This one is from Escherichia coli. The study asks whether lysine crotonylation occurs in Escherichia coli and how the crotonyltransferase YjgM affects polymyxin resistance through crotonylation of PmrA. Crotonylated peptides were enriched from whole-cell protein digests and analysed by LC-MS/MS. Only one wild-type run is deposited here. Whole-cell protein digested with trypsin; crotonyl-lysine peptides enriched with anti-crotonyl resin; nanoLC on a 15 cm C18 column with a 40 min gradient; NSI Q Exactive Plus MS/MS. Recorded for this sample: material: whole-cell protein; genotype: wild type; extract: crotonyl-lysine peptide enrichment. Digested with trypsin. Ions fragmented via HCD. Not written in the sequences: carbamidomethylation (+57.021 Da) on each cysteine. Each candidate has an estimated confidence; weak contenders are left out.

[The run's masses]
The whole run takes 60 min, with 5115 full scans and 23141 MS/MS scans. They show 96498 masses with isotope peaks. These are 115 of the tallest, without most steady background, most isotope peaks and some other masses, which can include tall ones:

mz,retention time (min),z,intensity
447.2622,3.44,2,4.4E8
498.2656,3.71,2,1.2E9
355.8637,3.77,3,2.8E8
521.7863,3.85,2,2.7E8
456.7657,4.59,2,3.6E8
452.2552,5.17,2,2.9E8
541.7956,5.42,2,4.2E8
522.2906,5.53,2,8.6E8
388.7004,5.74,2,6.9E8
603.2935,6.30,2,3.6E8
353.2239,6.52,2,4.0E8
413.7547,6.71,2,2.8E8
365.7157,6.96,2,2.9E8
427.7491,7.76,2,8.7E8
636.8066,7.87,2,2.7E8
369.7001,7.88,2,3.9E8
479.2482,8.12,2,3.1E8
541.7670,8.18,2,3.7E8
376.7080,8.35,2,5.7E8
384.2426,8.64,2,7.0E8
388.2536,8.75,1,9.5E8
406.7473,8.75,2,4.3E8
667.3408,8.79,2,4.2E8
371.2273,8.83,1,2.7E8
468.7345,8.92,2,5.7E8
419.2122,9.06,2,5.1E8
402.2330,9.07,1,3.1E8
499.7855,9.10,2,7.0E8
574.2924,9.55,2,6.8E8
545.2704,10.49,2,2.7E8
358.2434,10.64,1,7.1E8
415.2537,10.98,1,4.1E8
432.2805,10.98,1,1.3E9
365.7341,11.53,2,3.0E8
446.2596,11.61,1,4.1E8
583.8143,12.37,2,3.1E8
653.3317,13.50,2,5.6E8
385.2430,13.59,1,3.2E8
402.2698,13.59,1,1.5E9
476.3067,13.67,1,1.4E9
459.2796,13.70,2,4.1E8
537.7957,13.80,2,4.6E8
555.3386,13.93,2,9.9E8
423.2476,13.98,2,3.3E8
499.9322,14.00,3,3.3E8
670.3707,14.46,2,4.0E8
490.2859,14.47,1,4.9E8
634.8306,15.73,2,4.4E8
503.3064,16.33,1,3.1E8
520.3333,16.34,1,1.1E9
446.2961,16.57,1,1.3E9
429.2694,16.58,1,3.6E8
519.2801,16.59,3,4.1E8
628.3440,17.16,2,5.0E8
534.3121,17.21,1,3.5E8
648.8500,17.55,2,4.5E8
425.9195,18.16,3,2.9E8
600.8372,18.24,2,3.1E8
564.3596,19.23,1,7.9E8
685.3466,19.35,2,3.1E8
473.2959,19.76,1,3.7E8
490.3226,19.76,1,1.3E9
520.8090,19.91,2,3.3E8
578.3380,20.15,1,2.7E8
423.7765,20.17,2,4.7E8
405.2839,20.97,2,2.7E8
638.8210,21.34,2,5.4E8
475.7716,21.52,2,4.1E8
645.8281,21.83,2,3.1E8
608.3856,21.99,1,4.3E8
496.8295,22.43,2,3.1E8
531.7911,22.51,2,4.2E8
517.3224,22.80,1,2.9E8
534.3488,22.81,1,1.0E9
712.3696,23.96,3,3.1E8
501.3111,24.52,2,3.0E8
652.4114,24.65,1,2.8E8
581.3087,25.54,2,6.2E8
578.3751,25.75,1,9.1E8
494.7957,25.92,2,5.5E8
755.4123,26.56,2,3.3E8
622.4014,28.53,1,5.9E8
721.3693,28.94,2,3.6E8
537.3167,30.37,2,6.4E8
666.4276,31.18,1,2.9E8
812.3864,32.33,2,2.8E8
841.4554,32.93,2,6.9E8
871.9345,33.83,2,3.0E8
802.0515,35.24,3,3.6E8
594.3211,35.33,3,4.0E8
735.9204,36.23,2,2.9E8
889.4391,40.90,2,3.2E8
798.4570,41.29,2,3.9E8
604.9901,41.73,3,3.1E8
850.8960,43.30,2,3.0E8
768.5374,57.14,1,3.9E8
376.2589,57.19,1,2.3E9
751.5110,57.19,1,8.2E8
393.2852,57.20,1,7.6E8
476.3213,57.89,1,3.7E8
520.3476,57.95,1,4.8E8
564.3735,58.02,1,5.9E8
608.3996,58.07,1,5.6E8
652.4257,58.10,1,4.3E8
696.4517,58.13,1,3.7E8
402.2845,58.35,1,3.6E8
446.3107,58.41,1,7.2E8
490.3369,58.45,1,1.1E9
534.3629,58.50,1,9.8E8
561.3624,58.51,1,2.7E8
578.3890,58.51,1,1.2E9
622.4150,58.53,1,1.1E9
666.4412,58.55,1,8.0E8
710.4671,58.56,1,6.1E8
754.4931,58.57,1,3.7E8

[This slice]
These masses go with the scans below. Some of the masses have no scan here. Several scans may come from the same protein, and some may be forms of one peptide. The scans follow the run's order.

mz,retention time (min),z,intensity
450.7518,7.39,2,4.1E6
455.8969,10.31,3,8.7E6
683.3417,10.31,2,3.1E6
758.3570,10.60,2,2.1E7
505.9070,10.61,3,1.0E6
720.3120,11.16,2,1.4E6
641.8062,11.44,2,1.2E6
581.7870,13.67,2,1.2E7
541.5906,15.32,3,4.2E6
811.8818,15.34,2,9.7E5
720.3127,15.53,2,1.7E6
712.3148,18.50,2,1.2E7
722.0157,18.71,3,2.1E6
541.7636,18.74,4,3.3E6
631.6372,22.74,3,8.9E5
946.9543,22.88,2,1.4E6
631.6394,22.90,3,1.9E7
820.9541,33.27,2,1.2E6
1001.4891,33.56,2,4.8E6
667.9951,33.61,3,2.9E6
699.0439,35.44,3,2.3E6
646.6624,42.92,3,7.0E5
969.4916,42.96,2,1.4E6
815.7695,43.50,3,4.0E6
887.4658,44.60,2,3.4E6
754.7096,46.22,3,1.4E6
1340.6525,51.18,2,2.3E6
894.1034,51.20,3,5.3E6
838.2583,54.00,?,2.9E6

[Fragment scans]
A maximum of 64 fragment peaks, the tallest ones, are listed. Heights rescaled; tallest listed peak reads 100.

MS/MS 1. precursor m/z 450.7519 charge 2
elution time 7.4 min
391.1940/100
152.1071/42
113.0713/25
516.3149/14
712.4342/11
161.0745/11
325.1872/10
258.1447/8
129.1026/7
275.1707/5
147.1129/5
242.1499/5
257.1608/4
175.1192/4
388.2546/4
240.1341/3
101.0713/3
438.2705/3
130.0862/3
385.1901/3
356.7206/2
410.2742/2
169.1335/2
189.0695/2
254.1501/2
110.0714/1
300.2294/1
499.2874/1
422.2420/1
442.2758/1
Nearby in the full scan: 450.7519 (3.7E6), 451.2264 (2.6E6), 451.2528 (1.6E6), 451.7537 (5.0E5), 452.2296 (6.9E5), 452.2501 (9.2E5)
Ranking:
#1 GMK[+68.0262]GAIQK (almost certain, 99%)
Protein: Cysteine synthase A (cysK, P0ABK6)
Identified fragments: 101.07 is imm Q, 129.10 is y1-18, 130.09 is y1-17, 147.11 is y1, 161.07 is a2, 189.07 is b2, 242.15 is int GAI, 257.16 is y2-18, 258.14 is y2-17, 275.17 is y2, 325.19 is int K[+68.0262]GA, 356.72 is y6(2+), 385.19 is b3, 388.25 is y3, 422.24 is y7(2+), 438.27 is int K[+68.0262]GAI, 499.29 is y5-17, 516.31 is y5, 712.43 is y6

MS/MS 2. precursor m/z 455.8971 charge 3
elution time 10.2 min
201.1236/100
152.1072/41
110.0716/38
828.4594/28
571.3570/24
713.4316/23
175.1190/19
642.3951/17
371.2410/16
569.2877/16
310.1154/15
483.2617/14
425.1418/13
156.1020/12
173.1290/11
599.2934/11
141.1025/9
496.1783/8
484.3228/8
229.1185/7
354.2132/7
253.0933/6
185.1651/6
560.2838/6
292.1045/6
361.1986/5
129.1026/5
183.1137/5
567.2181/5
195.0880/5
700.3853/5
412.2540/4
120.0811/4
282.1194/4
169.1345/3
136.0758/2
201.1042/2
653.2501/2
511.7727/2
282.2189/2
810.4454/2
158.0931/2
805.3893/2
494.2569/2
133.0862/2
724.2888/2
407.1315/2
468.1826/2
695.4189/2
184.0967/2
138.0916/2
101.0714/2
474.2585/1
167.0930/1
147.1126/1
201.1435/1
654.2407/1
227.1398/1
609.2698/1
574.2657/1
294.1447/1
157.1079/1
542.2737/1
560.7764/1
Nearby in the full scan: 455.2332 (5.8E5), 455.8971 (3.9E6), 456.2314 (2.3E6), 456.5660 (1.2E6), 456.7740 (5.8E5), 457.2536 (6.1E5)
Ranking:
#1 DIDGHDAASIK[+68.0262]R (almost certain, 99%)
Protein: Transketolase 1 (tktA, P27302)
Identified fragments: 110.07 is imm H, 157.11 is y1-18, 158.09 is y1-17, 167.09 is int GH-28, 175.12 is y1, 195.09 is int GH, 201.12 is a2, 229.12 is b2, 253.09 is int HD, 310.12 is int DGH, 354.21 is y2-17, 371.24 is y2, 425.14 is int DGHD, 474.26 is y8-18(2+), 483.26 is y8(2+), 484.32 is y3, 511.77 is y9(2+), 560.28 is y10-18(2+), 560.78 is y10-17(2+), 569.29 is y10(2+), 571.36 is y4, 642.40 is y5, 653.25 is b6, 695.42 is y6-18, 713.43 is y6, 724.29 is b7, 810.45 is y7-18, 828.46 is y7

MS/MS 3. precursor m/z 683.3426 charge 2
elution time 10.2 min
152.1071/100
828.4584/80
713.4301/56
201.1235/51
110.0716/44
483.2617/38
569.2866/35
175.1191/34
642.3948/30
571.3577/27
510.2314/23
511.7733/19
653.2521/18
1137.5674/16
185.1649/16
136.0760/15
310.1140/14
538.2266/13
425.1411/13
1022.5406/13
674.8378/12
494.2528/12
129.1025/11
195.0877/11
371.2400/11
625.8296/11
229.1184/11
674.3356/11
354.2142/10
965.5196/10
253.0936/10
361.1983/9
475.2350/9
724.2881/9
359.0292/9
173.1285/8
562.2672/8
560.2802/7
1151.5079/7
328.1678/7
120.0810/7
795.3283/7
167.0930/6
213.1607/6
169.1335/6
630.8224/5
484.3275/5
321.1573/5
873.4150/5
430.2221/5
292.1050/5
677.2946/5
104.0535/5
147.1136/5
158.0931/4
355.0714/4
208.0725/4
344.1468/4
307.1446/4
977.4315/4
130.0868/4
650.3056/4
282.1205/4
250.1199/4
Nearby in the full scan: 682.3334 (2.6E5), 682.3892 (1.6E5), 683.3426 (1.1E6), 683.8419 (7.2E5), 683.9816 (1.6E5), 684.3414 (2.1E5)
The same neutral mass as scan 2, in a different charge state and at about the same time. Recurring here: scan 2's y3, y4, y5, y6, y7, y8(2+), y9(2+) and y10(2+).
Ranking:
#1 DIDGHDAASIK[+68.0262]R (almost certain, 99%)
Protein: Transketolase 1 (tktA, P27302)
Identified fragments: 110.07 is imm H, 158.09 is y1-17, 167.09 is int GH-28, 175.12 is y1, 195.09 is int GH, 201.12 is a2, 229.12 is b2, 253.09 is int HD, 310.11 is int DGH, 344.15 is b3, 354.21 is y2-17, 371.24 is y2, 425.14 is int DGHD, 483.26 is y8(2+), 484.33 is y3, 510.23 is a5, 511.77 is y9(2+), 538.23 is b5, 560.28 is y10-18(2+), 569.29 is y10(2+), 571.36 is y4, 625.83 is y11(2+), 642.39 is y5, 653.25 is b6, 674.34 is precursor-18(2+), 674.84 is precursor-18(2+) isotope, 713.43 is y6, 724.29 is b7, 795.33 is b8, 828.46 is y7, 965.52 is y8, 977.43 is b10-18, 1022.54 is y9, 1137.57 is y10

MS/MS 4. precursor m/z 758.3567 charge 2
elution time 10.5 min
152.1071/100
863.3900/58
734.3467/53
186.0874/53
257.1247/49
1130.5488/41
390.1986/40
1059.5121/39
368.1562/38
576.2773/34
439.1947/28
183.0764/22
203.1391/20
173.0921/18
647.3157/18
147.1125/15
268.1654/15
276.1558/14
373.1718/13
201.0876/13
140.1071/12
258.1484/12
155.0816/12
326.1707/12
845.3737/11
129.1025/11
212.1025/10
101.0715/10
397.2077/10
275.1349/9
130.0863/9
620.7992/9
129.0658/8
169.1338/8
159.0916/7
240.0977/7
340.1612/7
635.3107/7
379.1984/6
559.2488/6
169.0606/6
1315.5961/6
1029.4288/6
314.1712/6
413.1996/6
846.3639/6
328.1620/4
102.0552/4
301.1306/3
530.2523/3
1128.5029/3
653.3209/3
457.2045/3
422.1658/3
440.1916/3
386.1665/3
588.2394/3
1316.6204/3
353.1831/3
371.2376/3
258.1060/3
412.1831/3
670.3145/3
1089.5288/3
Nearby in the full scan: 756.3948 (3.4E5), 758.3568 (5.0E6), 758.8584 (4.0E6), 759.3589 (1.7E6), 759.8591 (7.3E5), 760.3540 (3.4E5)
Ranking:
#1 EAGQAK[+68.0262]ESAWNEK (almost certain, 99%)
Protein: Transketolase 1 (tktA, P27302)
Identified fragments: 101.07 is imm Q, 102.06 is a1, 129.07 is int AG, 129.10 is y1-18, 130.09 is y1-17, 147.11 is y1, 159.09 is imm W, 173.09 is a2, 183.08 is b2-18, 186.09 is int GQ, 201.09 is b2, 240.10 is b3-18, 257.12 is int AGQ, 258.11 is b3, 258.15 is y2-18, 268.17 is int AK[+68.0262], 276.16 is y2, 301.13 is int WN, 326.17 is int K[+68.0262]E, 328.16 is int AGQA, 368.16 is b4-18, 373.17 is y3-17, 379.20 is int AK[+68.0262]E-18, 386.17 is b4, 390.20 is y3, 397.21 is int AK[+68.0262]E, 439.19 is b5-18, 457.20 is b5, 559.25 is y4-17, 576.28 is y4, 620.80 is y10-18(2+), 635.31 is b6-18, 647.32 is y5, 653.32 is b6, 734.35 is y6, 845.37 is y7-18, 846.36 is y7-17, 863.39 is y7, 1059.51 is y8, 1130.55 is y9

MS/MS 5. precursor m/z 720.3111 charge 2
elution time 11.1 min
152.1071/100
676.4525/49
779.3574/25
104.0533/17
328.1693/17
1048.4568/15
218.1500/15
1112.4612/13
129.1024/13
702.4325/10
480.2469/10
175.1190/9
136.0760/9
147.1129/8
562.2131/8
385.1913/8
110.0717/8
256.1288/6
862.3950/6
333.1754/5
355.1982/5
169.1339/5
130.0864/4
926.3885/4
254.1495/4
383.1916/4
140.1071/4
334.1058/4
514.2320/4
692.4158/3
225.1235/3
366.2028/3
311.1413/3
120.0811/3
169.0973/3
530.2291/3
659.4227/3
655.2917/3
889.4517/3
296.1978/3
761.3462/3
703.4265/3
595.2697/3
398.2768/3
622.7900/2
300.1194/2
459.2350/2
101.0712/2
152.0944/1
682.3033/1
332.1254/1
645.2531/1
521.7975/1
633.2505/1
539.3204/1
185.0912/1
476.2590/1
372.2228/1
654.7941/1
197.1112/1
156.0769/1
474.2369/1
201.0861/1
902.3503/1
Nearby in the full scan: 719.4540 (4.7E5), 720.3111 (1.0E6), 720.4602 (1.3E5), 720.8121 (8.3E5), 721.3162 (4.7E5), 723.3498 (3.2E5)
Ranking:
#1 MK[+68.0262]GEM[+15.9949]PSDFDAK (almost certain, 99%)
Protein: Transketolase 1 (tktA, P27302)
Identified fragments: 104.05 is imm M, 120.08 is imm F, 129.10 is y1-18, 130.09 is y1-17, 147.11 is y1, 218.15 is y2, 300.12 is int PSD, 311.14 is b2-17, 328.17 is b2, 332.13 is int M[+15.9949]PS, 333.18 is y3, 334.11 is int GEM[+15.9949], 383.19 is int K[+68.0262]GE, 385.19 is b3, 480.25 is y4, 514.23 is b4, 530.23 is int K[+68.0262]GEM[+15.9949], 562.21 is int PSDFD, 595.27 is y5, 622.79 is y11-64(2+), 633.25 is int PSDFDA, 654.79 is y11(2+), 682.30 is y6, 761.35 is y7-18, 779.36 is y7, 862.40 is y8-64, 926.39 is y8, 1048.46 is y10-64, 1112.46 is y10

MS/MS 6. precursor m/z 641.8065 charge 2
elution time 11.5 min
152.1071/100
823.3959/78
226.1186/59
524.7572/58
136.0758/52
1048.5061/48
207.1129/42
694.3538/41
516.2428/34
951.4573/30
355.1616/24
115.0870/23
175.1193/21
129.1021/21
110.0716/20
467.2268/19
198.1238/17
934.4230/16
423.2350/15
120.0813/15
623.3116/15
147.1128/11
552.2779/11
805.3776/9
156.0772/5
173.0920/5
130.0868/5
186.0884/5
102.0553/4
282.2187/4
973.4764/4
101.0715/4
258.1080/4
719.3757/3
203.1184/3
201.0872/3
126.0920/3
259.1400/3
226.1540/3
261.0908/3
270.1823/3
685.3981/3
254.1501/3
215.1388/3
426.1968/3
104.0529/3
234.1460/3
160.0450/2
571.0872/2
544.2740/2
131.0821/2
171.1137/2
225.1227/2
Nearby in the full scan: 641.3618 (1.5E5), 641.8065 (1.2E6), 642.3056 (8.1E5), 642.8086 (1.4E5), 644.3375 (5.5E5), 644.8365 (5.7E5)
Ranking:
#1 AYPQEAAEFTR (almost certain, 99%)
Protein: Transketolase 1 (tktA, P27302)
Identified fragments: 101.07 is imm Q, 102.06 is imm E, 120.08 is imm F, 136.08 is imm Y, 173.09 is int EA-28, 175.12 is y1, 198.12 is int PQ-28, 201.09 is int EA, 207.11 is a2, 226.12 is int PQ, 258.11 is int QE, 259.14 is y2-17, 355.16 is int PQE, 423.24 is y3, 426.20 is int PQEA, 467.23 is y8-18(2+), 516.24 is y9-17(2+), 524.76 is y9(2+), 552.28 is y4, 623.31 is y5, 694.35 is y6, 805.38 is y7-18, 823.40 is y7, 934.42 is y8-17, 951.46 is y8, 1048.51 is y9

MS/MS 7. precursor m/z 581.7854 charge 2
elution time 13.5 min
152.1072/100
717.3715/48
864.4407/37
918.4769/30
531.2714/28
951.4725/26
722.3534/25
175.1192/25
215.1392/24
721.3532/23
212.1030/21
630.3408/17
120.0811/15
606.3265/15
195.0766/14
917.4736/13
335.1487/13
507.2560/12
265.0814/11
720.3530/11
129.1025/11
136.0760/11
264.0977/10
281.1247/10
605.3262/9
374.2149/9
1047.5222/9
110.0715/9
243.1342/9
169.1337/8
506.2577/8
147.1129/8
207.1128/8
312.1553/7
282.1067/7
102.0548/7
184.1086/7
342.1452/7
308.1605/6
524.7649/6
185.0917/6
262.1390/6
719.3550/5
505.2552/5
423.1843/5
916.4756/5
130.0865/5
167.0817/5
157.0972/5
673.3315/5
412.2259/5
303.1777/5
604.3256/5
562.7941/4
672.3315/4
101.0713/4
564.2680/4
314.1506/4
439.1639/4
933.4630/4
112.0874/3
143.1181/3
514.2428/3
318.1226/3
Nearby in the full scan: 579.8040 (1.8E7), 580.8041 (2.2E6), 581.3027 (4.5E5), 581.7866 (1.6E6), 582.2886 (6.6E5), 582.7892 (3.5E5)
Ranking:
#1 NPSFSVK[+68.0262]CR (almost certain, 99%)
Protein: Cysteine synthase A (cysK, P0ABK6)
Identified fragments: 112.09 is imm R-17, 120.08 is imm F, 175.12 is y1, 184.11 is a2, 195.08 is b2-17, 212.10 is b2, 281.12 is b3-18, 282.11 is b3-17, 318.12 is y2-17, 335.15 is y2, 514.24 is y3-17, 524.76 is y8(2+), 531.27 is y3, 630.34 is y4, 717.37 is y5, 864.44 is y6, 933.46 is y7-18, 951.47 is y7

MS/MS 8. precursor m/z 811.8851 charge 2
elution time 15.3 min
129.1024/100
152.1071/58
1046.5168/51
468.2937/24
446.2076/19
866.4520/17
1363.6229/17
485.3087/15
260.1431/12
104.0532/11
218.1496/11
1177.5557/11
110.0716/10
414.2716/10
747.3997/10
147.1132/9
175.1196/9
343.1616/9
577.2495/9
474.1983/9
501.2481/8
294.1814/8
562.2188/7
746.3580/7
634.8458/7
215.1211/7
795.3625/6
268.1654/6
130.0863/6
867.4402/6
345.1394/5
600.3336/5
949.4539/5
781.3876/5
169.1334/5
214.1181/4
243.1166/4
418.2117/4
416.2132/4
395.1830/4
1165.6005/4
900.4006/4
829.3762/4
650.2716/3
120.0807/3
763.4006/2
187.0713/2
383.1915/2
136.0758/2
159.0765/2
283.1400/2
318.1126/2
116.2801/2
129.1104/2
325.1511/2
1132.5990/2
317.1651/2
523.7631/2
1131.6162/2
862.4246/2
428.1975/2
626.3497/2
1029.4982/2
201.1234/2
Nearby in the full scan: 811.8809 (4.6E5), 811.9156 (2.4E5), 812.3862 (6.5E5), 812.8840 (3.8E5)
Against scan 5, the neutral mass is about 183.15 Da heavier. Recurring here: that scan's y1 and y2. Shifted by that mass, divided by the ion's charge: that scan's y11(2+) to 746.36 (y13(2+) here).
Ranking:
#1 MKGEMPSDFDAK[+68.0262]AK (almost certain, 99%)
Protein: Transketolase 1 (tktA, P27302)
Identified fragments: 104.05 is imm M, 120.08 is imm F, 129.10 is y1-18, 130.09 is y1-17, 147.11 is y1, 201.12 is y2-17, 218.15 is y2, 243.12 is b2-17, 260.14 is b2, 317.17 is b3, 318.11 is int GEM, 383.19 is int DAK[+68.0262], 414.27 is y3, 418.21 is a4, 428.20 is b4-18, 446.21 is b4, 485.31 is y4, 523.76 is y9(2+), 562.22 is int PSDFD, 577.25 is b5, 600.33 is y5, 746.36 is y13(2+), 747.40 is y6, 862.42 is y7, 949.45 is y8, 1029.50 is y9-17, 1046.52 is y9, 1177.56 is y10, 1363.62 is y12

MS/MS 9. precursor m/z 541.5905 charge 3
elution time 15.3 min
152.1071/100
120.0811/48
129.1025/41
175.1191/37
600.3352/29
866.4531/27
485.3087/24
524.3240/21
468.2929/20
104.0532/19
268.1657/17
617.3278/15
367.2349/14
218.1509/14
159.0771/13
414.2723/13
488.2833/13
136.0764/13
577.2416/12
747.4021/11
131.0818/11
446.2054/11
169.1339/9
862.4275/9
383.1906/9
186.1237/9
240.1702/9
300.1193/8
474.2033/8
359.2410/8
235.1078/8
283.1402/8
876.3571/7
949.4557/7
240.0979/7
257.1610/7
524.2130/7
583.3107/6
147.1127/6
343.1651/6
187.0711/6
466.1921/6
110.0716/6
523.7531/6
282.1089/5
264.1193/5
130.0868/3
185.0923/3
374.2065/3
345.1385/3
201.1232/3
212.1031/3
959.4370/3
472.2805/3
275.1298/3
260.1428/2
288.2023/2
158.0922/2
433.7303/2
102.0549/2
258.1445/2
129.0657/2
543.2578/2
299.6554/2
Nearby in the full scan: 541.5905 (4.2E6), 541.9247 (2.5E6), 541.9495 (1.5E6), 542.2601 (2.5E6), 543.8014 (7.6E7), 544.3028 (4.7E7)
Same neutral mass as scan 8, in a different charge state and at about the same time. Recurring here: that scan's y2, y3, y4, y5, y6, y7, y8 and y9(2+).
Ranking:
#1 MKGEMPSDFDAK[+68.0262]AK (almost certain, 99%)
Protein: Transketolase 1 (tktA, P27302)
Identified fragments: 102.05 is imm E, 104.05 is imm M, 120.08 is imm F, 129.10 is y1-18, 130.09 is y1-17, 147.11 is y1, 201.12 is y2-17, 218.15 is y2, 260.14 is b2, 282.11 is int PSD-18, 300.12 is int PSD, 374.21 is y6(2+), 383.19 is int DAK[+68.0262], 414.27 is y3, 446.21 is b4, 485.31 is y4, 523.75 is y9(2+), 577.24 is b5, 583.31 is y5-17, 600.34 is y5, 747.40 is y6, 862.43 is y7, 876.36 is b8, 949.46 is y8

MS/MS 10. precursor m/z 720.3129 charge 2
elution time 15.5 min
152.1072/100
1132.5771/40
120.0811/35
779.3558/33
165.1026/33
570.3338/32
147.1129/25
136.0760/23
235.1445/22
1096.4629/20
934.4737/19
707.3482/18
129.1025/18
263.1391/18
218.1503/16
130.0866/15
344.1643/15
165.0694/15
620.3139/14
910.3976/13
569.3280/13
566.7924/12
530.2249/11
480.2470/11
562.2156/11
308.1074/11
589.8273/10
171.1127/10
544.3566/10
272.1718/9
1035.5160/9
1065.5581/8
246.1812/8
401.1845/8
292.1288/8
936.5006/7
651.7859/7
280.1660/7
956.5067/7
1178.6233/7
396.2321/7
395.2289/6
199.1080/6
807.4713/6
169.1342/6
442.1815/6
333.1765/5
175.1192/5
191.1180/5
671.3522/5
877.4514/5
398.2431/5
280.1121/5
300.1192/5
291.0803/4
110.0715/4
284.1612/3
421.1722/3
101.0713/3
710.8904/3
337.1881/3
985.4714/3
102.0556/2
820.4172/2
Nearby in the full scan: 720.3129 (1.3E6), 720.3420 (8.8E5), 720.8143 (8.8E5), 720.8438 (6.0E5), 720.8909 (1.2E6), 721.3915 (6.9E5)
Same precursor as scan 5, but 4 min later. A modification may sit on another residue here, which would move the fragments between the two sites. Recurring here: that scan's y1, y2, y3, y4 and y7.
Ranking:
#1 M[+15.9949]K[+68.0262]GEMPSDFDAK (almost certain, 99%)
Protein: Transketolase 1 (tktA, P27302)
Identified fragments: 102.06 is imm E, 120.08 is imm F, 129.10 is y1-18, 130.09 is y1-17, 147.11 is y1, 218.15 is y2, 280.17 is b2-64, 300.12 is int PSD, 333.18 is y3, 337.19 is b3-64, 344.16 is b2, 401.18 is b3, 480.25 is y4, 530.22 is b4, 562.22 is int PSDFD, 779.36 is y7, 910.40 is y8, 1096.46 is y10

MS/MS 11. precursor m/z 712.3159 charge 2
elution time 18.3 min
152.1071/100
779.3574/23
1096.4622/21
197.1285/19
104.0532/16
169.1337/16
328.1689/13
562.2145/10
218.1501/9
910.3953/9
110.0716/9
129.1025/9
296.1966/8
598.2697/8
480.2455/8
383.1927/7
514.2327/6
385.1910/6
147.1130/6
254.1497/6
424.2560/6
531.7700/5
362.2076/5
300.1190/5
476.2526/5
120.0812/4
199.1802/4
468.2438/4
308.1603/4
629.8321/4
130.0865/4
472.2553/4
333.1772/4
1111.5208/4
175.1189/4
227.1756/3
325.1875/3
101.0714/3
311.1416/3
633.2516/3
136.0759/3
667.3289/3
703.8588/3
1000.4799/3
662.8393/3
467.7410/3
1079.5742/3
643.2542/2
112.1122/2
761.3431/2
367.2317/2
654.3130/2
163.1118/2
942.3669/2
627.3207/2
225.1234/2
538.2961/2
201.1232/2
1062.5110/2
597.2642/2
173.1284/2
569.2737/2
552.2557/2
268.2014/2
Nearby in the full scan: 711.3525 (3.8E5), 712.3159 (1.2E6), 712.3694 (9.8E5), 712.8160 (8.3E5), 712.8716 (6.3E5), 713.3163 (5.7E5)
Relative to scan 5, this peptide measures about 15.99 Da lighter. Shared peaks include scan 5's b2, b3, b4, y1, y2, y3, y4 and y7. Shifted by that mass: that scan's y8 to 910.40, y10 to 1096.46.
Ranking:
#1 MK[+68.0262]GEMPSDFDAK (almost certain, 99%)
Protein: Transketolase 1 (tktA, P27302)
Identified fragments: 104.05 is imm M, 120.08 is imm F, 129.10 is y1-18, 130.09 is y1-17, 147.11 is y1, 201.12 is y2-17, 218.15 is y2, 300.12 is int PSD, 311.14 is b2-17, 328.17 is b2, 333.18 is y3, 383.19 is int K[+68.0262]GE, 385.19 is b3, 480.25 is y4, 514.23 is b4, 562.21 is int PSDFD, 633.25 is int PSDFDA, 761.34 is y7-18, 779.36 is y7, 910.40 is y8, 1096.46 is y10

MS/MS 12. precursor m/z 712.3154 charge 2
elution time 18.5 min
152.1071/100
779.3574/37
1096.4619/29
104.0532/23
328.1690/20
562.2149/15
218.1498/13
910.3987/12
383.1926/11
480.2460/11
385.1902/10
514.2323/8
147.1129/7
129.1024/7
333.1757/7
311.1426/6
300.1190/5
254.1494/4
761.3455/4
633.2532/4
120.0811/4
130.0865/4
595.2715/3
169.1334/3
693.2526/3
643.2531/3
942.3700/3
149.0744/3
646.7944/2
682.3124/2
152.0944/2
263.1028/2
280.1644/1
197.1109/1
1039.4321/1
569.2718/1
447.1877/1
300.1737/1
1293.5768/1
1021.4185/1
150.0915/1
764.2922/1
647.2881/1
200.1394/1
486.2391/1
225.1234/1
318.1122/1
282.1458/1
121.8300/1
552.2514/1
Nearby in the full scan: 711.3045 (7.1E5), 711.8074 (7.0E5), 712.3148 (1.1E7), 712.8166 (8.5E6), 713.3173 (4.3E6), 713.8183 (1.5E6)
The same precursor as scan 11 and at about the same time. The peaks in common include that scan's b4, y1, y2, y3, y4, y7, y8 and y10.
Ranking:
#1 MK[+68.0262]GEMPSDFDAK (almost certain, 99%)
Protein: Transketolase 1 (tktA, P27302)
Identified fragments: 104.05 is imm M, 120.08 is imm F, 129.10 is y1-18, 130.09 is y1-17, 147.11 is y1, 200.14 is y2-18, 218.15 is y2, 254.15 is int K[+68.0262]G, 263.10 is int DF, 300.12 is int PSD, 300.17 is a2, 311.14 is b2-17, 318.11 is int GEM, 328.17 is b2, 333.18 is y3, 383.19 is int K[+68.0262]GE, 385.19 is b3, 447.19 is y8-17(2+), 480.25 is y4, 486.24 is a4, 514.23 is b4, 562.21 is int PSDFD, 595.27 is y5, 633.25 is int PSDFDA, 646.79 is y11(2+), 761.35 is y7-18, 779.36 is y7, 910.40 is y8, 1039.43 is y9, 1096.46 is y10

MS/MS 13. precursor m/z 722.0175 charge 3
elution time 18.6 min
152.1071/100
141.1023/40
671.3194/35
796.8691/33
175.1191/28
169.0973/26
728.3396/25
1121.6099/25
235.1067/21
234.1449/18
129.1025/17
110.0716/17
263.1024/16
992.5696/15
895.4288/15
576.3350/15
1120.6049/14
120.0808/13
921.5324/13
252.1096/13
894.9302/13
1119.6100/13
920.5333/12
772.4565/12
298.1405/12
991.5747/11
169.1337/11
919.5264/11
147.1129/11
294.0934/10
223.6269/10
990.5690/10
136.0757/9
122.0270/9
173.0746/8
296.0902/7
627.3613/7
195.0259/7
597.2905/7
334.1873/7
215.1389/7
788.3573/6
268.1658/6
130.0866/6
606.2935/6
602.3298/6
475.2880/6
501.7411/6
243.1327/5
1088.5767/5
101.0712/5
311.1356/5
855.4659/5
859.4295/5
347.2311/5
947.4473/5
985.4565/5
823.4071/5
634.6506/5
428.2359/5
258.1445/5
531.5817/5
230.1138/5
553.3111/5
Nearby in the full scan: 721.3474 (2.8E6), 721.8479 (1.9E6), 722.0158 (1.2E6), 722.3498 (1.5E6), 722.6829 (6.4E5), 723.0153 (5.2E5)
Ranking:
#1 DFLK[+68.0262]HNPQNPSWADRDR (almost certain, 99%)
Protein: Transketolase 1 (tktA, P27302)
Identified fragments: 101.07 is imm Q, 110.07 is imm H, 120.08 is imm F, 175.12 is y1, 223.63 is y3(2+), 235.11 is a2, 263.10 is b2, 428.24 is y3-18, 501.74 is y8(2+), 634.65 is y15(3+), 671.32 is y11(2+), 728.34 is y12(2+), 788.36 is y13-17(2+), 796.87 is y13(2+), 823.41 is b6, 894.93 is y14(2+), 895.43 is y14(2+) isotope, 985.46 is y8-17

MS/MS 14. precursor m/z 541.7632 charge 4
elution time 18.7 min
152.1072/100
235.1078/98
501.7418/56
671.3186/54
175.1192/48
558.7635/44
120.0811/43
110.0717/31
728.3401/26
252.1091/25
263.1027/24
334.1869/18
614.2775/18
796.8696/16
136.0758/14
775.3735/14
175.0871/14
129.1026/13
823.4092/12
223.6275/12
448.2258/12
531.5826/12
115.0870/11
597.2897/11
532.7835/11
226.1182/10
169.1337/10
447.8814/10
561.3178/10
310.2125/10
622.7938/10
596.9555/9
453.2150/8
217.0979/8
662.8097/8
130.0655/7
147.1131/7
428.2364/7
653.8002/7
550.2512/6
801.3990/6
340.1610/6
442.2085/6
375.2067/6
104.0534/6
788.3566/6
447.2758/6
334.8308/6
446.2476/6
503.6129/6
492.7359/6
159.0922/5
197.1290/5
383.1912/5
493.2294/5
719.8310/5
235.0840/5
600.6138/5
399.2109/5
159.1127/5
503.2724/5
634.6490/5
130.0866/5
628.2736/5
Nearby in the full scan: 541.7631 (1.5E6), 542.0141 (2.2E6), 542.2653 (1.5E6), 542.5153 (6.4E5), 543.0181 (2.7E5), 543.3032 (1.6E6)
Same neutral mass as scan 13, at another charge and at about the same time. Shared peaks include scan 13's b6, y1, y3(2+), y8(2+), y11(2+), y12(2+), y13(2+) and y15(3+).
Ranking:
#1 DFLK[+68.0262]HNPQNPSWADRDR (almost certain, 99%)
Protein: Transketolase 1 (tktA, P27302)
Identified fragments: 110.07 is imm H, 120.08 is imm F, 159.09 is imm W, 175.12 is y1, 223.63 is y3(2+), 226.12 is int PQ, 235.11 is a2, 252.11 is int HN, 263.10 is b2, 310.21 is int LK[+68.0262], 334.19 is int K[+68.0262]H, 334.83 is y8(3+), 340.16 is int NPQ, 428.24 is y3-18, 442.21 is int PSWA, 446.25 is y3, 447.88 is y11(3+), 453.22 is y7(2+), 492.74 is y8-18(2+), 493.23 is y8-17(2+), 501.74 is y8(2+), 531.58 is y13(3+), 550.25 is y9-17(2+), 558.76 is y9(2+), 561.32 is int LK[+68.0262]HN, 596.96 is y14(3+), 597.29 is y14(3+) isotope, 614.28 is y10-17(2+), 622.79 is y10(2+), 634.65 is y15(3+), 662.81 is y11-17(2+), 671.32 is y11(2+), 719.83 is y12-17(2+), 728.34 is y12(2+), 788.36 is y13-17(2+), 796.87 is y13(2+), 823.41 is b6

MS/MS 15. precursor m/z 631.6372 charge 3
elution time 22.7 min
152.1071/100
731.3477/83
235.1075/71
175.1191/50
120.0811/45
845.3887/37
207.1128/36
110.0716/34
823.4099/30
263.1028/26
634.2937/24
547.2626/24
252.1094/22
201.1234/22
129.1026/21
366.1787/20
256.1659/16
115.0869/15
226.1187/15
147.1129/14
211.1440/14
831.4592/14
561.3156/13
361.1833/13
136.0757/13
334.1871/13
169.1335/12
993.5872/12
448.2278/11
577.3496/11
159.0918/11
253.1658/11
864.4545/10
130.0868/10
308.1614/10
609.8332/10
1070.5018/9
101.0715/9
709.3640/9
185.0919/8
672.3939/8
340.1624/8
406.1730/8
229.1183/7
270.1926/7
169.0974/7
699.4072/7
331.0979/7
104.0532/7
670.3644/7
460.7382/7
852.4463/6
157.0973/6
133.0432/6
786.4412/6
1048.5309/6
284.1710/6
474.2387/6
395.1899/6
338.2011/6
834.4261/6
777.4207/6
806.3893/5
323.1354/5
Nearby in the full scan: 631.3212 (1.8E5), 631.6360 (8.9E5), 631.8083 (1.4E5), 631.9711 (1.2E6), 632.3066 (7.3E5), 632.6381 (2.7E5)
Relative to scan 14, this peptide measures about 271.13 Da lighter. Shared peaks include that scan's b2, b6 and y1. Moved by the same mass, divided by the ion's charge: scan 14's y8(2+) to 366.18 (y6(2+) here).
Ranking:
#1 DFLK[+68.0262]HNPQNPSWADR (almost certain, 99%)
Protein: Transketolase 1 (tktA, P27302)
Identified fragments: 101.07 is imm Q, 110.07 is imm H, 120.08 is imm F, 157.10 is int PS-28, 159.09 is imm W, 175.12 is y1, 185.09 is int PS, 226.12 is int PQ, 235.11 is a2, 252.11 is int HN, 263.10 is b2, 334.19 is int K[+68.0262]H, 340.16 is int NPQ, 361.18 is y3, 366.18 is y6(2+), 448.23 is int K[+68.0262]HN, 460.74 is b7(2+), 547.26 is y4, 561.32 is int LK[+68.0262]HN, 634.29 is y5, 709.36 is b5, 731.35 is y6, 806.39 is b6-17, 823.41 is b6, 845.39 is y7, 1048.53 is b8, 1070.50 is y9

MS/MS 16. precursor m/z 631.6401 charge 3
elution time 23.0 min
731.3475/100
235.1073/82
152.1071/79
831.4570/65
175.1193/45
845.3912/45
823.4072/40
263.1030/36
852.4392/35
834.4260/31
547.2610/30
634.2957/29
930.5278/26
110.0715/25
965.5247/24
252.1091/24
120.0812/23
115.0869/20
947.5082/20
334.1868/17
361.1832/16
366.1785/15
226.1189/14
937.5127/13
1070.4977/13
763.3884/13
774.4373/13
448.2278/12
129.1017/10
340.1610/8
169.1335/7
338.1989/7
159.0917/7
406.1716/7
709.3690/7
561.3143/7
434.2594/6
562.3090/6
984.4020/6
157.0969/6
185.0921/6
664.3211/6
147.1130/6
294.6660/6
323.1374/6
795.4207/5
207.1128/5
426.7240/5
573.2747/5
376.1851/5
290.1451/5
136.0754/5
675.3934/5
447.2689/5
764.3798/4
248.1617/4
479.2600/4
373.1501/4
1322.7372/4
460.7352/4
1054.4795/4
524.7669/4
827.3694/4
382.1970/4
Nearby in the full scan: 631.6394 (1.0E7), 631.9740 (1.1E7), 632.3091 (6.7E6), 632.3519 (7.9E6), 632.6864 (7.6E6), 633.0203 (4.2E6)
Same precursor as scan 15 and at about the same time. The peaks in common include scan 15's y1, y3, y4, y5, y6, y6(2+), y7 and y9.
Ranking:
#1 DFLK[+68.0262]HNPQNPSWADR (almost certain, 99%)
Protein: Transketolase 1 (tktA, P27302)
Identified fragments: 110.07 is imm H, 120.08 is imm F, 157.10 is int PS-28, 159.09 is imm W, 175.12 is y1, 185.09 is int PS, 226.12 is int PQ, 235.11 is a2, 252.11 is int HN, 263.10 is b2, 290.15 is y2, 334.19 is int K[+68.0262]H, 340.16 is int NPQ, 361.18 is y3, 366.18 is y6(2+), 373.15 is int WAD, 376.19 is b3, 447.27 is int LK[+68.0262]H, 448.23 is int K[+68.0262]HN, 460.74 is b7(2+), 524.77 is b8(2+), 547.26 is y4, 561.31 is int LK[+68.0262]HN, 573.27 is b9-17(2+), 634.30 is y5, 709.37 is b5, 731.35 is y6, 795.42 is a6, 823.41 is b6, 827.37 is y7-18, 845.39 is y7, 1070.50 is y9

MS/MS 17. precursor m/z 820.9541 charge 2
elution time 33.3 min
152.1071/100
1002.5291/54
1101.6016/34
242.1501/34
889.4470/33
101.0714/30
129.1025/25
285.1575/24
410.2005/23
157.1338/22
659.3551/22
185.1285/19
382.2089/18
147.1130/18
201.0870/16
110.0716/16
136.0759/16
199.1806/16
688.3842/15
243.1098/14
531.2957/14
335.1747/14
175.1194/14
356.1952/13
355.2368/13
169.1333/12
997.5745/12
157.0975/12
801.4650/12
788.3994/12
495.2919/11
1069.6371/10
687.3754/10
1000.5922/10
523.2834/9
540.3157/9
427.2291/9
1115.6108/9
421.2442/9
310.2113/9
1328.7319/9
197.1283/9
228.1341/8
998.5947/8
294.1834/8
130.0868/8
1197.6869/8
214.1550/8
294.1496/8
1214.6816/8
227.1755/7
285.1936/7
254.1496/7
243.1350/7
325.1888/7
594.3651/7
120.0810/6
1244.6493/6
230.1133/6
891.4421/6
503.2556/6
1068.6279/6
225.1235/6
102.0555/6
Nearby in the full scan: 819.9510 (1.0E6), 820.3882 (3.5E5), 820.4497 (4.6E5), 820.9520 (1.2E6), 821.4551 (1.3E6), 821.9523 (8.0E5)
Ranking:
#1 ALGANLVLTEGAK[+68.0262]GMK (almost certain, 99%)
Protein: Cysteine synthase A (cysK, P0ABK6)
Identified fragments: 102.06 is imm E, 129.10 is y1-18, 130.09 is y1-17, 147.11 is y1, 157.13 is a2, 185.13 is b2, 214.16 is a3, 242.15 is b3, 243.11 is int GAN, 325.19 is int GAK[+68.0262], 335.17 is y3, 356.20 is int LGAN, 382.21 is int GAK[+68.0262]G, 410.20 is b5-17, 427.23 is b5, 523.28 is b6-17, 531.30 is y4, 540.32 is b6, 659.36 is y6, 788.40 is y7, 889.45 is y8, 1002.53 is y9, 1101.60 is y10, 1214.68 is y11, 1328.73 is y12

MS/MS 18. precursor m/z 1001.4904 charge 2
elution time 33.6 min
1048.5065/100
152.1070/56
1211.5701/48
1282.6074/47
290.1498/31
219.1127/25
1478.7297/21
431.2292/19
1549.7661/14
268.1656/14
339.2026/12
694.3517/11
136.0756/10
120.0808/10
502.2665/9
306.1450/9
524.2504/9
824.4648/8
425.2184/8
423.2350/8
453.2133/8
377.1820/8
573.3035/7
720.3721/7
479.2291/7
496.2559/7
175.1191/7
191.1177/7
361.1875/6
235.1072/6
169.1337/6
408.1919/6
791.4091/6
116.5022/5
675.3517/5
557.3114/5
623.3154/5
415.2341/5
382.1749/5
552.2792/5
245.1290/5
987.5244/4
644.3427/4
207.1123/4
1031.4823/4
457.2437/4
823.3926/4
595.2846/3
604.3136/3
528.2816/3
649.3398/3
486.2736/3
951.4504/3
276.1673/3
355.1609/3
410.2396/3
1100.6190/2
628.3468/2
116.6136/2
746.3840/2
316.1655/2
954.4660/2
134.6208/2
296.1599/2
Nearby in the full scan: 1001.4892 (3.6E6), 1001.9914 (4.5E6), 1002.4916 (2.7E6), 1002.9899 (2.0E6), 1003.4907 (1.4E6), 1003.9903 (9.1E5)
Against scan 6, the neutral mass is about 719.37 Da heavier. Recurring here: scan 6's y1, y3, y4, y5, y6, y7, y8 and y9.
Ranking:
#1 FAAYAK[+68.0262]AYPQEAAEFTR (almost certain, 99%)
Protein: Transketolase 1 (tktA, P27302)
Identified fragments: 120.08 is imm F, 136.08 is imm Y, 175.12 is y1, 191.12 is a2, 207.11 is int AY-28, 219.11 is b2, 235.11 is int AY, 268.17 is int AK[+68.0262], 276.17 is y2, 290.15 is b3, 306.15 is int AAY, 339.20 is int AK[+68.0262]A, 355.16 is int PQE, 377.18 is int AAYA, 423.24 is y3, 425.22 is a4, 431.23 is int YAK[+68.0262], 453.21 is b4, 496.26 is a5, 502.27 is int AYAK[+68.0262], 524.25 is b5, 528.28 is int K[+68.0262]AYP, 552.28 is y4, 623.32 is y5, 694.35 is y6, 720.37 is b6, 791.41 is b7, 823.39 is y7, 951.45 is y8, 954.47 is b8, 1031.48 is y9-17, 1048.51 is y9, 1211.57 is y10, 1282.61 is y11, 1478.73 is y12, 1549.77 is y13

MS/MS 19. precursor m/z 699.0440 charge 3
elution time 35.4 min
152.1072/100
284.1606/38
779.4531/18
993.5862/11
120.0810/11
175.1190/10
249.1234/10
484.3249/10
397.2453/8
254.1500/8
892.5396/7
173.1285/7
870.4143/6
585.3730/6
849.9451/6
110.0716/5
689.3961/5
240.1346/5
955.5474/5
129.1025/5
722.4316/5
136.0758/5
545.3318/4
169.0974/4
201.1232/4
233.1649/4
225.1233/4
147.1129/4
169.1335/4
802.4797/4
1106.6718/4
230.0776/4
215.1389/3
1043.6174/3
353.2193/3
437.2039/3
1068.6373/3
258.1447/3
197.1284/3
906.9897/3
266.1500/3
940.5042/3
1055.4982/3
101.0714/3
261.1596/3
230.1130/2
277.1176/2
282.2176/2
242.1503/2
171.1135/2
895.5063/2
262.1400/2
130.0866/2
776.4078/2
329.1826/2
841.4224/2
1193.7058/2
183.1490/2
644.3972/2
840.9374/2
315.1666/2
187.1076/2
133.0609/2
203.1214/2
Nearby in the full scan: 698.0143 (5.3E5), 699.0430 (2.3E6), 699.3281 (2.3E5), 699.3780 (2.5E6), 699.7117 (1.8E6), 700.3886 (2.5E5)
Ranking:
#1 SK[+68.0262]IFEDNSLTIGHTPLVR (almost certain, 99%)
Protein: Cysteine synthase A (cysK, P0ABK6)
Identified fragments: 110.07 is imm H, 120.08 is imm F, 175.12 is y1, 266.15 is b2-18, 284.16 is b2, 315.17 is int NSL, 397.25 is b3, 484.32 is y4, 585.37 is y5, 722.43 is y6, 776.41 is y14(2+), 779.45 is y7, 840.94 is y15-18(2+), 849.95 is y15(2+), 892.54 is y8, 993.59 is y9, 1106.67 is y10, 1193.71 is y11

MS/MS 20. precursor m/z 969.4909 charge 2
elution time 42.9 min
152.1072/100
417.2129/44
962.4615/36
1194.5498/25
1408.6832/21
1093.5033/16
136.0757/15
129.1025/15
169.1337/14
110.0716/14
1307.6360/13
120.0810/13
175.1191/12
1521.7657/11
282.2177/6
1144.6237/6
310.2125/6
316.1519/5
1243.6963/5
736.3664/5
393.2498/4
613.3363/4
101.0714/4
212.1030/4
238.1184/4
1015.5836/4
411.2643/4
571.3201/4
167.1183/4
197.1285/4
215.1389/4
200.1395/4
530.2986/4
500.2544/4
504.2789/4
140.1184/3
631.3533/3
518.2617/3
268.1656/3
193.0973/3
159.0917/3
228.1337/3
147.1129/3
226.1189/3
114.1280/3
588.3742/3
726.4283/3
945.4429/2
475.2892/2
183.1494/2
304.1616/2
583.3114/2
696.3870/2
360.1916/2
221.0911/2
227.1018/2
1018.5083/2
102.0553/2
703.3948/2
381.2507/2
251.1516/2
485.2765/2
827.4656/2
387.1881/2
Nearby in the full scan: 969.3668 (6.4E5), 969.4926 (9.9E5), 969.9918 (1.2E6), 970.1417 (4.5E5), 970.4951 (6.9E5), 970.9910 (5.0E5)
Ranking:
#1 GYK[+68.0262]LTLTMPETMSIER (almost certain, 99%)
Protein: Cysteine synthase A (cysK, P0ABK6)
Identified fragments: 102.06 is imm E, 136.08 is imm Y, 175.12 is y1, 193.10 is a2, 197.13 is int LT-18, 215.14 is int LT, 221.09 is b2, 227.10 is int PE, 282.22 is int K[+68.0262]L-28, 304.16 is y2, 310.21 is int K[+68.0262]L, 360.19 is int YK[+68.0262], 417.21 is b3, 504.28 is y4, 530.30 is b4, 613.34 is b5-18, 736.37 is y6, 827.47 is b7-18, 945.44 is y8-17, 962.46 is y8, 1093.50 is y9, 1194.55 is y10, 1307.64 is y11, 1408.68 is y12, 1521.77 is y13

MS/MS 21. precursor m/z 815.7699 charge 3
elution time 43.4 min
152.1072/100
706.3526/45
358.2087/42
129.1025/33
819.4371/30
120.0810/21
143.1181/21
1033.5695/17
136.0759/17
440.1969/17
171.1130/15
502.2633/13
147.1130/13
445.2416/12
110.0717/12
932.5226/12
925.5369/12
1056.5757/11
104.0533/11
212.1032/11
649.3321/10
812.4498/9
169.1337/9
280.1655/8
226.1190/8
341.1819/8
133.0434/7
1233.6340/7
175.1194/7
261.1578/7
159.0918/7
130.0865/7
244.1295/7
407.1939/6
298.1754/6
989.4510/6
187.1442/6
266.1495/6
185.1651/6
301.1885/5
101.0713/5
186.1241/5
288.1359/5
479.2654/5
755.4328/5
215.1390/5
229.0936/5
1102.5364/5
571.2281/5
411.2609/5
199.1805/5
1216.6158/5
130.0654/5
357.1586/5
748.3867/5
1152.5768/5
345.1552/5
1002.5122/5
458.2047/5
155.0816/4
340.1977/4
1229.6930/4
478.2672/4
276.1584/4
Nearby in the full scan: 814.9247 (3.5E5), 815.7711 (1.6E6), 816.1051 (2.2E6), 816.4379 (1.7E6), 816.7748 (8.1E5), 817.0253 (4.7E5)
Ranking:
#1 AVTDKPSLLMCK[+68.0262]TIIGFGSPNK (almost certain, 99%)
Protein: Transketolase 1 (tktA, P27302)
Identified fragments: 104.05 is imm M, 120.08 is imm F, 129.10 is y1-18, 130.09 is y1-17, 133.04 is imm C(cam), 143.12 is a2, 147.11 is y1, 171.11 is b2, 187.14 is int TI-28, 212.10 is int PN, 215.14 is int TI, 244.13 is y2-17, 261.16 is y2, 280.17 is int K[+68.0262]T-18, 298.18 is int K[+68.0262]T, 340.20 is y3-18, 341.18 is y3-17, 357.16 is int CK[+68.0262], 358.21 is y3, 411.26 is int K[+68.0262]TI, 440.20 is int CK[+68.0262]T-18, 445.24 is y4, 458.20 is int CK[+68.0262]T, 502.26 is y5, 649.33 is y6, 706.35 is y7, 748.39 is b13-18(2+), 812.45 is b8, 819.44 is y8, 925.54 is b9, 932.52 is y9, 1033.57 is y10, 1056.58 is b10, 1216.62 is b11, 1229.69 is y11

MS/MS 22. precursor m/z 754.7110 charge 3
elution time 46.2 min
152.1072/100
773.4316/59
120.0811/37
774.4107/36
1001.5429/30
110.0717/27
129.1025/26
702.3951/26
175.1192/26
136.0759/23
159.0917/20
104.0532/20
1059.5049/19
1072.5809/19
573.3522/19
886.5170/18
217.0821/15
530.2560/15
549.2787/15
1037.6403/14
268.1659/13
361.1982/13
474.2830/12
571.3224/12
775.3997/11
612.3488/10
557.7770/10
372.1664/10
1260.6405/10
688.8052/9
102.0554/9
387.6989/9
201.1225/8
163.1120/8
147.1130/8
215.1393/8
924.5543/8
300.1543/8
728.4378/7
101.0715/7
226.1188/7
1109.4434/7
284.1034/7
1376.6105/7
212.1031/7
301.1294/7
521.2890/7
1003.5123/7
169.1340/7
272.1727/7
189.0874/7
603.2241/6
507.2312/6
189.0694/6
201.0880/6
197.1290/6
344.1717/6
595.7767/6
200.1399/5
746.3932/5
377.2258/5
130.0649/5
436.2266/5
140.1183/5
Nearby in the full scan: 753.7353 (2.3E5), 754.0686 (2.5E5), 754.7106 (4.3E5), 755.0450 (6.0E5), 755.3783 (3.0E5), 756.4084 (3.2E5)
Ranking:
#1 AK[+68.0262]SGHPGAPMGMADIAEVLWR (almost certain, 99%)
Protein: Transketolase 1 (tktA, P27302)
Identified fragments: 102.06 is imm E, 104.05 is imm M, 110.07 is imm H, 159.09 is imm W, 175.12 is y1, 189.07 is int MG, 201.09 is int AE, 226.12 is int PGA, 268.17 is b2, 300.15 is int ADI, 344.17 is y2-17, 361.20 is y2, 387.70 is b8(2+), 436.23 is b9(2+), 474.28 is y3, 530.26 is b11(2+), 549.28 is b5, 573.35 is y4, 595.78 is b12(2+), 603.22 is int PMGMAD, 688.81 is b14(2+), 702.40 is y5, 773.43 is y6, 886.52 is y7, 1001.54 is y8, 1059.50 is b11, 1072.58 is y9, 1260.64 is y11, 1376.61 is b14

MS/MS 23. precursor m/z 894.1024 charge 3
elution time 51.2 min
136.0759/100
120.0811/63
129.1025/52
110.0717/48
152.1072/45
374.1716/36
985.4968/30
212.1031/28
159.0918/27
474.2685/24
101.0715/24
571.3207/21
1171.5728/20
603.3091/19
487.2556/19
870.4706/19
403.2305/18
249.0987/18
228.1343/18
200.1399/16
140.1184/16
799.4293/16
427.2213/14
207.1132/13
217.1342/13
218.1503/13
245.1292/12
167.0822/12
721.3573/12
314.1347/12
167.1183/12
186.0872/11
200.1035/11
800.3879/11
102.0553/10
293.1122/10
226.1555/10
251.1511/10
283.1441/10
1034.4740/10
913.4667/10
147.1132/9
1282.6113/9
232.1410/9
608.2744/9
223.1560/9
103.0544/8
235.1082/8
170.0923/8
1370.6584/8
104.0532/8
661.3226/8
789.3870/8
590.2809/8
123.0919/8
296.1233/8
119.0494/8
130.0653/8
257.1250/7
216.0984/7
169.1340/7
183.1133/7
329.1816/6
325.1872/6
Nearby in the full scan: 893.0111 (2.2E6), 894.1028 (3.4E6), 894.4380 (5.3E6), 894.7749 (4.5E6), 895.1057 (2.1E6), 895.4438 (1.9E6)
Ranking:
#1 YAPFEIPSEIYAQWDAK[+68.0262]EAGQAK (almost certain, 99%)
Protein: Transketolase 1 (tktA, P27302)
Identified fragments: 101.07 is imm Q, 102.06 is imm E, 120.08 is imm F, 129.10 is y1-18, 136.08 is imm Y, 147.11 is y1, 159.09 is imm W, 186.09 is int GQ, 200.10 is int AQ, 200.14 is y2-18, 207.11 is a2, 217.13 is int PF-28, 218.15 is y2, 235.11 is b2, 245.13 is int PF, 257.13 is int AGQ, 296.12 is int PSE-18, 314.13 is int PSE, 329.18 is y3-17, 374.17 is int PFE, 403.23 is y4, 427.22 is y8-17(2+), 474.27 is y5, 487.26 is int PFEI, 590.28 is int PSEIY, 603.31 is y6, 608.27 is b5, 661.32 is int PSEIYA, 721.36 is b6, 799.43 is y7, 870.47 is y8, 985.50 is y9, 1171.57 is y10, 1282.61 is y11-17

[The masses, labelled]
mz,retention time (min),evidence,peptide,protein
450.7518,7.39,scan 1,GMK[+68.0262]GAIQK,cysK
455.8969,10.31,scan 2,DIDGHDAASIK[+68.0262]R,tktA
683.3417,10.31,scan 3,DIDGHDAASIK[+68.0262]R,tktA
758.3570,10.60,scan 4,EAGQAK[+68.0262]ESAWNEK,tktA
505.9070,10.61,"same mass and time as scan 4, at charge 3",EAGQAK[+68.0262]ESAWNEK,tktA
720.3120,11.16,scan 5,MK[+68.0262]GEM[+15.9949]PSDFDAK,tktA
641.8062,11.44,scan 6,AYPQEAAEFTR,tktA
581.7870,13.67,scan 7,NPSFSVK[+68.0262]CR,cysK
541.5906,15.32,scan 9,MKGEMPSDFDAK[+68.0262]AK,tktA
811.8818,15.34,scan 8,MKGEMPSDFDAK[+68.0262]AK,tktA
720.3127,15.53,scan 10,M[+15.9949]K[+68.0262]GEMPSDFDAK,tktA
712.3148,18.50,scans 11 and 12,MK[+68.0262]GEMPSDFDAK,tktA
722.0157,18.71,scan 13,DFLK[+68.0262]HNPQNPSWADRDR,tktA
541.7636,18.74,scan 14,DFLK[+68.0262]HNPQNPSWADRDR,tktA
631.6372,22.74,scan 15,DFLK[+68.0262]HNPQNPSWADR,tktA
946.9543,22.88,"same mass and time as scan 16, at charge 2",DFLK[+68.0262]HNPQNPSWADR,tktA
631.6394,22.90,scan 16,DFLK[+68.0262]HNPQNPSWADR,tktA
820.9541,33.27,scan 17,ALGANLVLTEGAK[+68.0262]GMK,cysK
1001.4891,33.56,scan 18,FAAYAK[+68.0262]AYPQEAAEFTR,tktA
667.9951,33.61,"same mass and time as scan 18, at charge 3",FAAYAK[+68.0262]AYPQEAAEFTR,tktA
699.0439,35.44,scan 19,SK[+68.0262]IFEDNSLTIGHTPLVR,cysK
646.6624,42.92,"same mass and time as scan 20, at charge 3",GYK[+68.0262]LTLTMPETMSIER,cysK
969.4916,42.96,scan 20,GYK[+68.0262]LTLTMPETMSIER,cysK
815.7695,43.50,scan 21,AVTDKPSLLMCK[+68.0262]TIIGFGSPNK,tktA
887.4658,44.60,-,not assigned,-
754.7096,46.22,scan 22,AK[+68.0262]SGHPGAPMGMADIAEVLWR,tktA
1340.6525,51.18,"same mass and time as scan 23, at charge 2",YAPFEIPSEIYAQWDAK[+68.0262]EAGQAK,tktA
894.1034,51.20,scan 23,YAPFEIPSEIYAQWDAK[+68.0262]EAGQAK,tktA
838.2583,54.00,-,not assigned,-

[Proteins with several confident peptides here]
- Scans 1, 7, 17, 19 and 20: 5 peptides of Cysteine synthase A (cysK, P0ABK6). These scans cover residues 2-19, 36-44, 85-100 and 106-126 of its 323 residues.
- Scans 2, 3, 4, 5, 6, 8, 9, 10, 11, 12, 13, 14, 15, 16, 18, 21, 22 and 23: 11 peptides of Transketolase 1 (tktA, P27302). These scans cover residues 22-59, 215-226, 233-254, 281-327 and 329-342 of its 663 residues.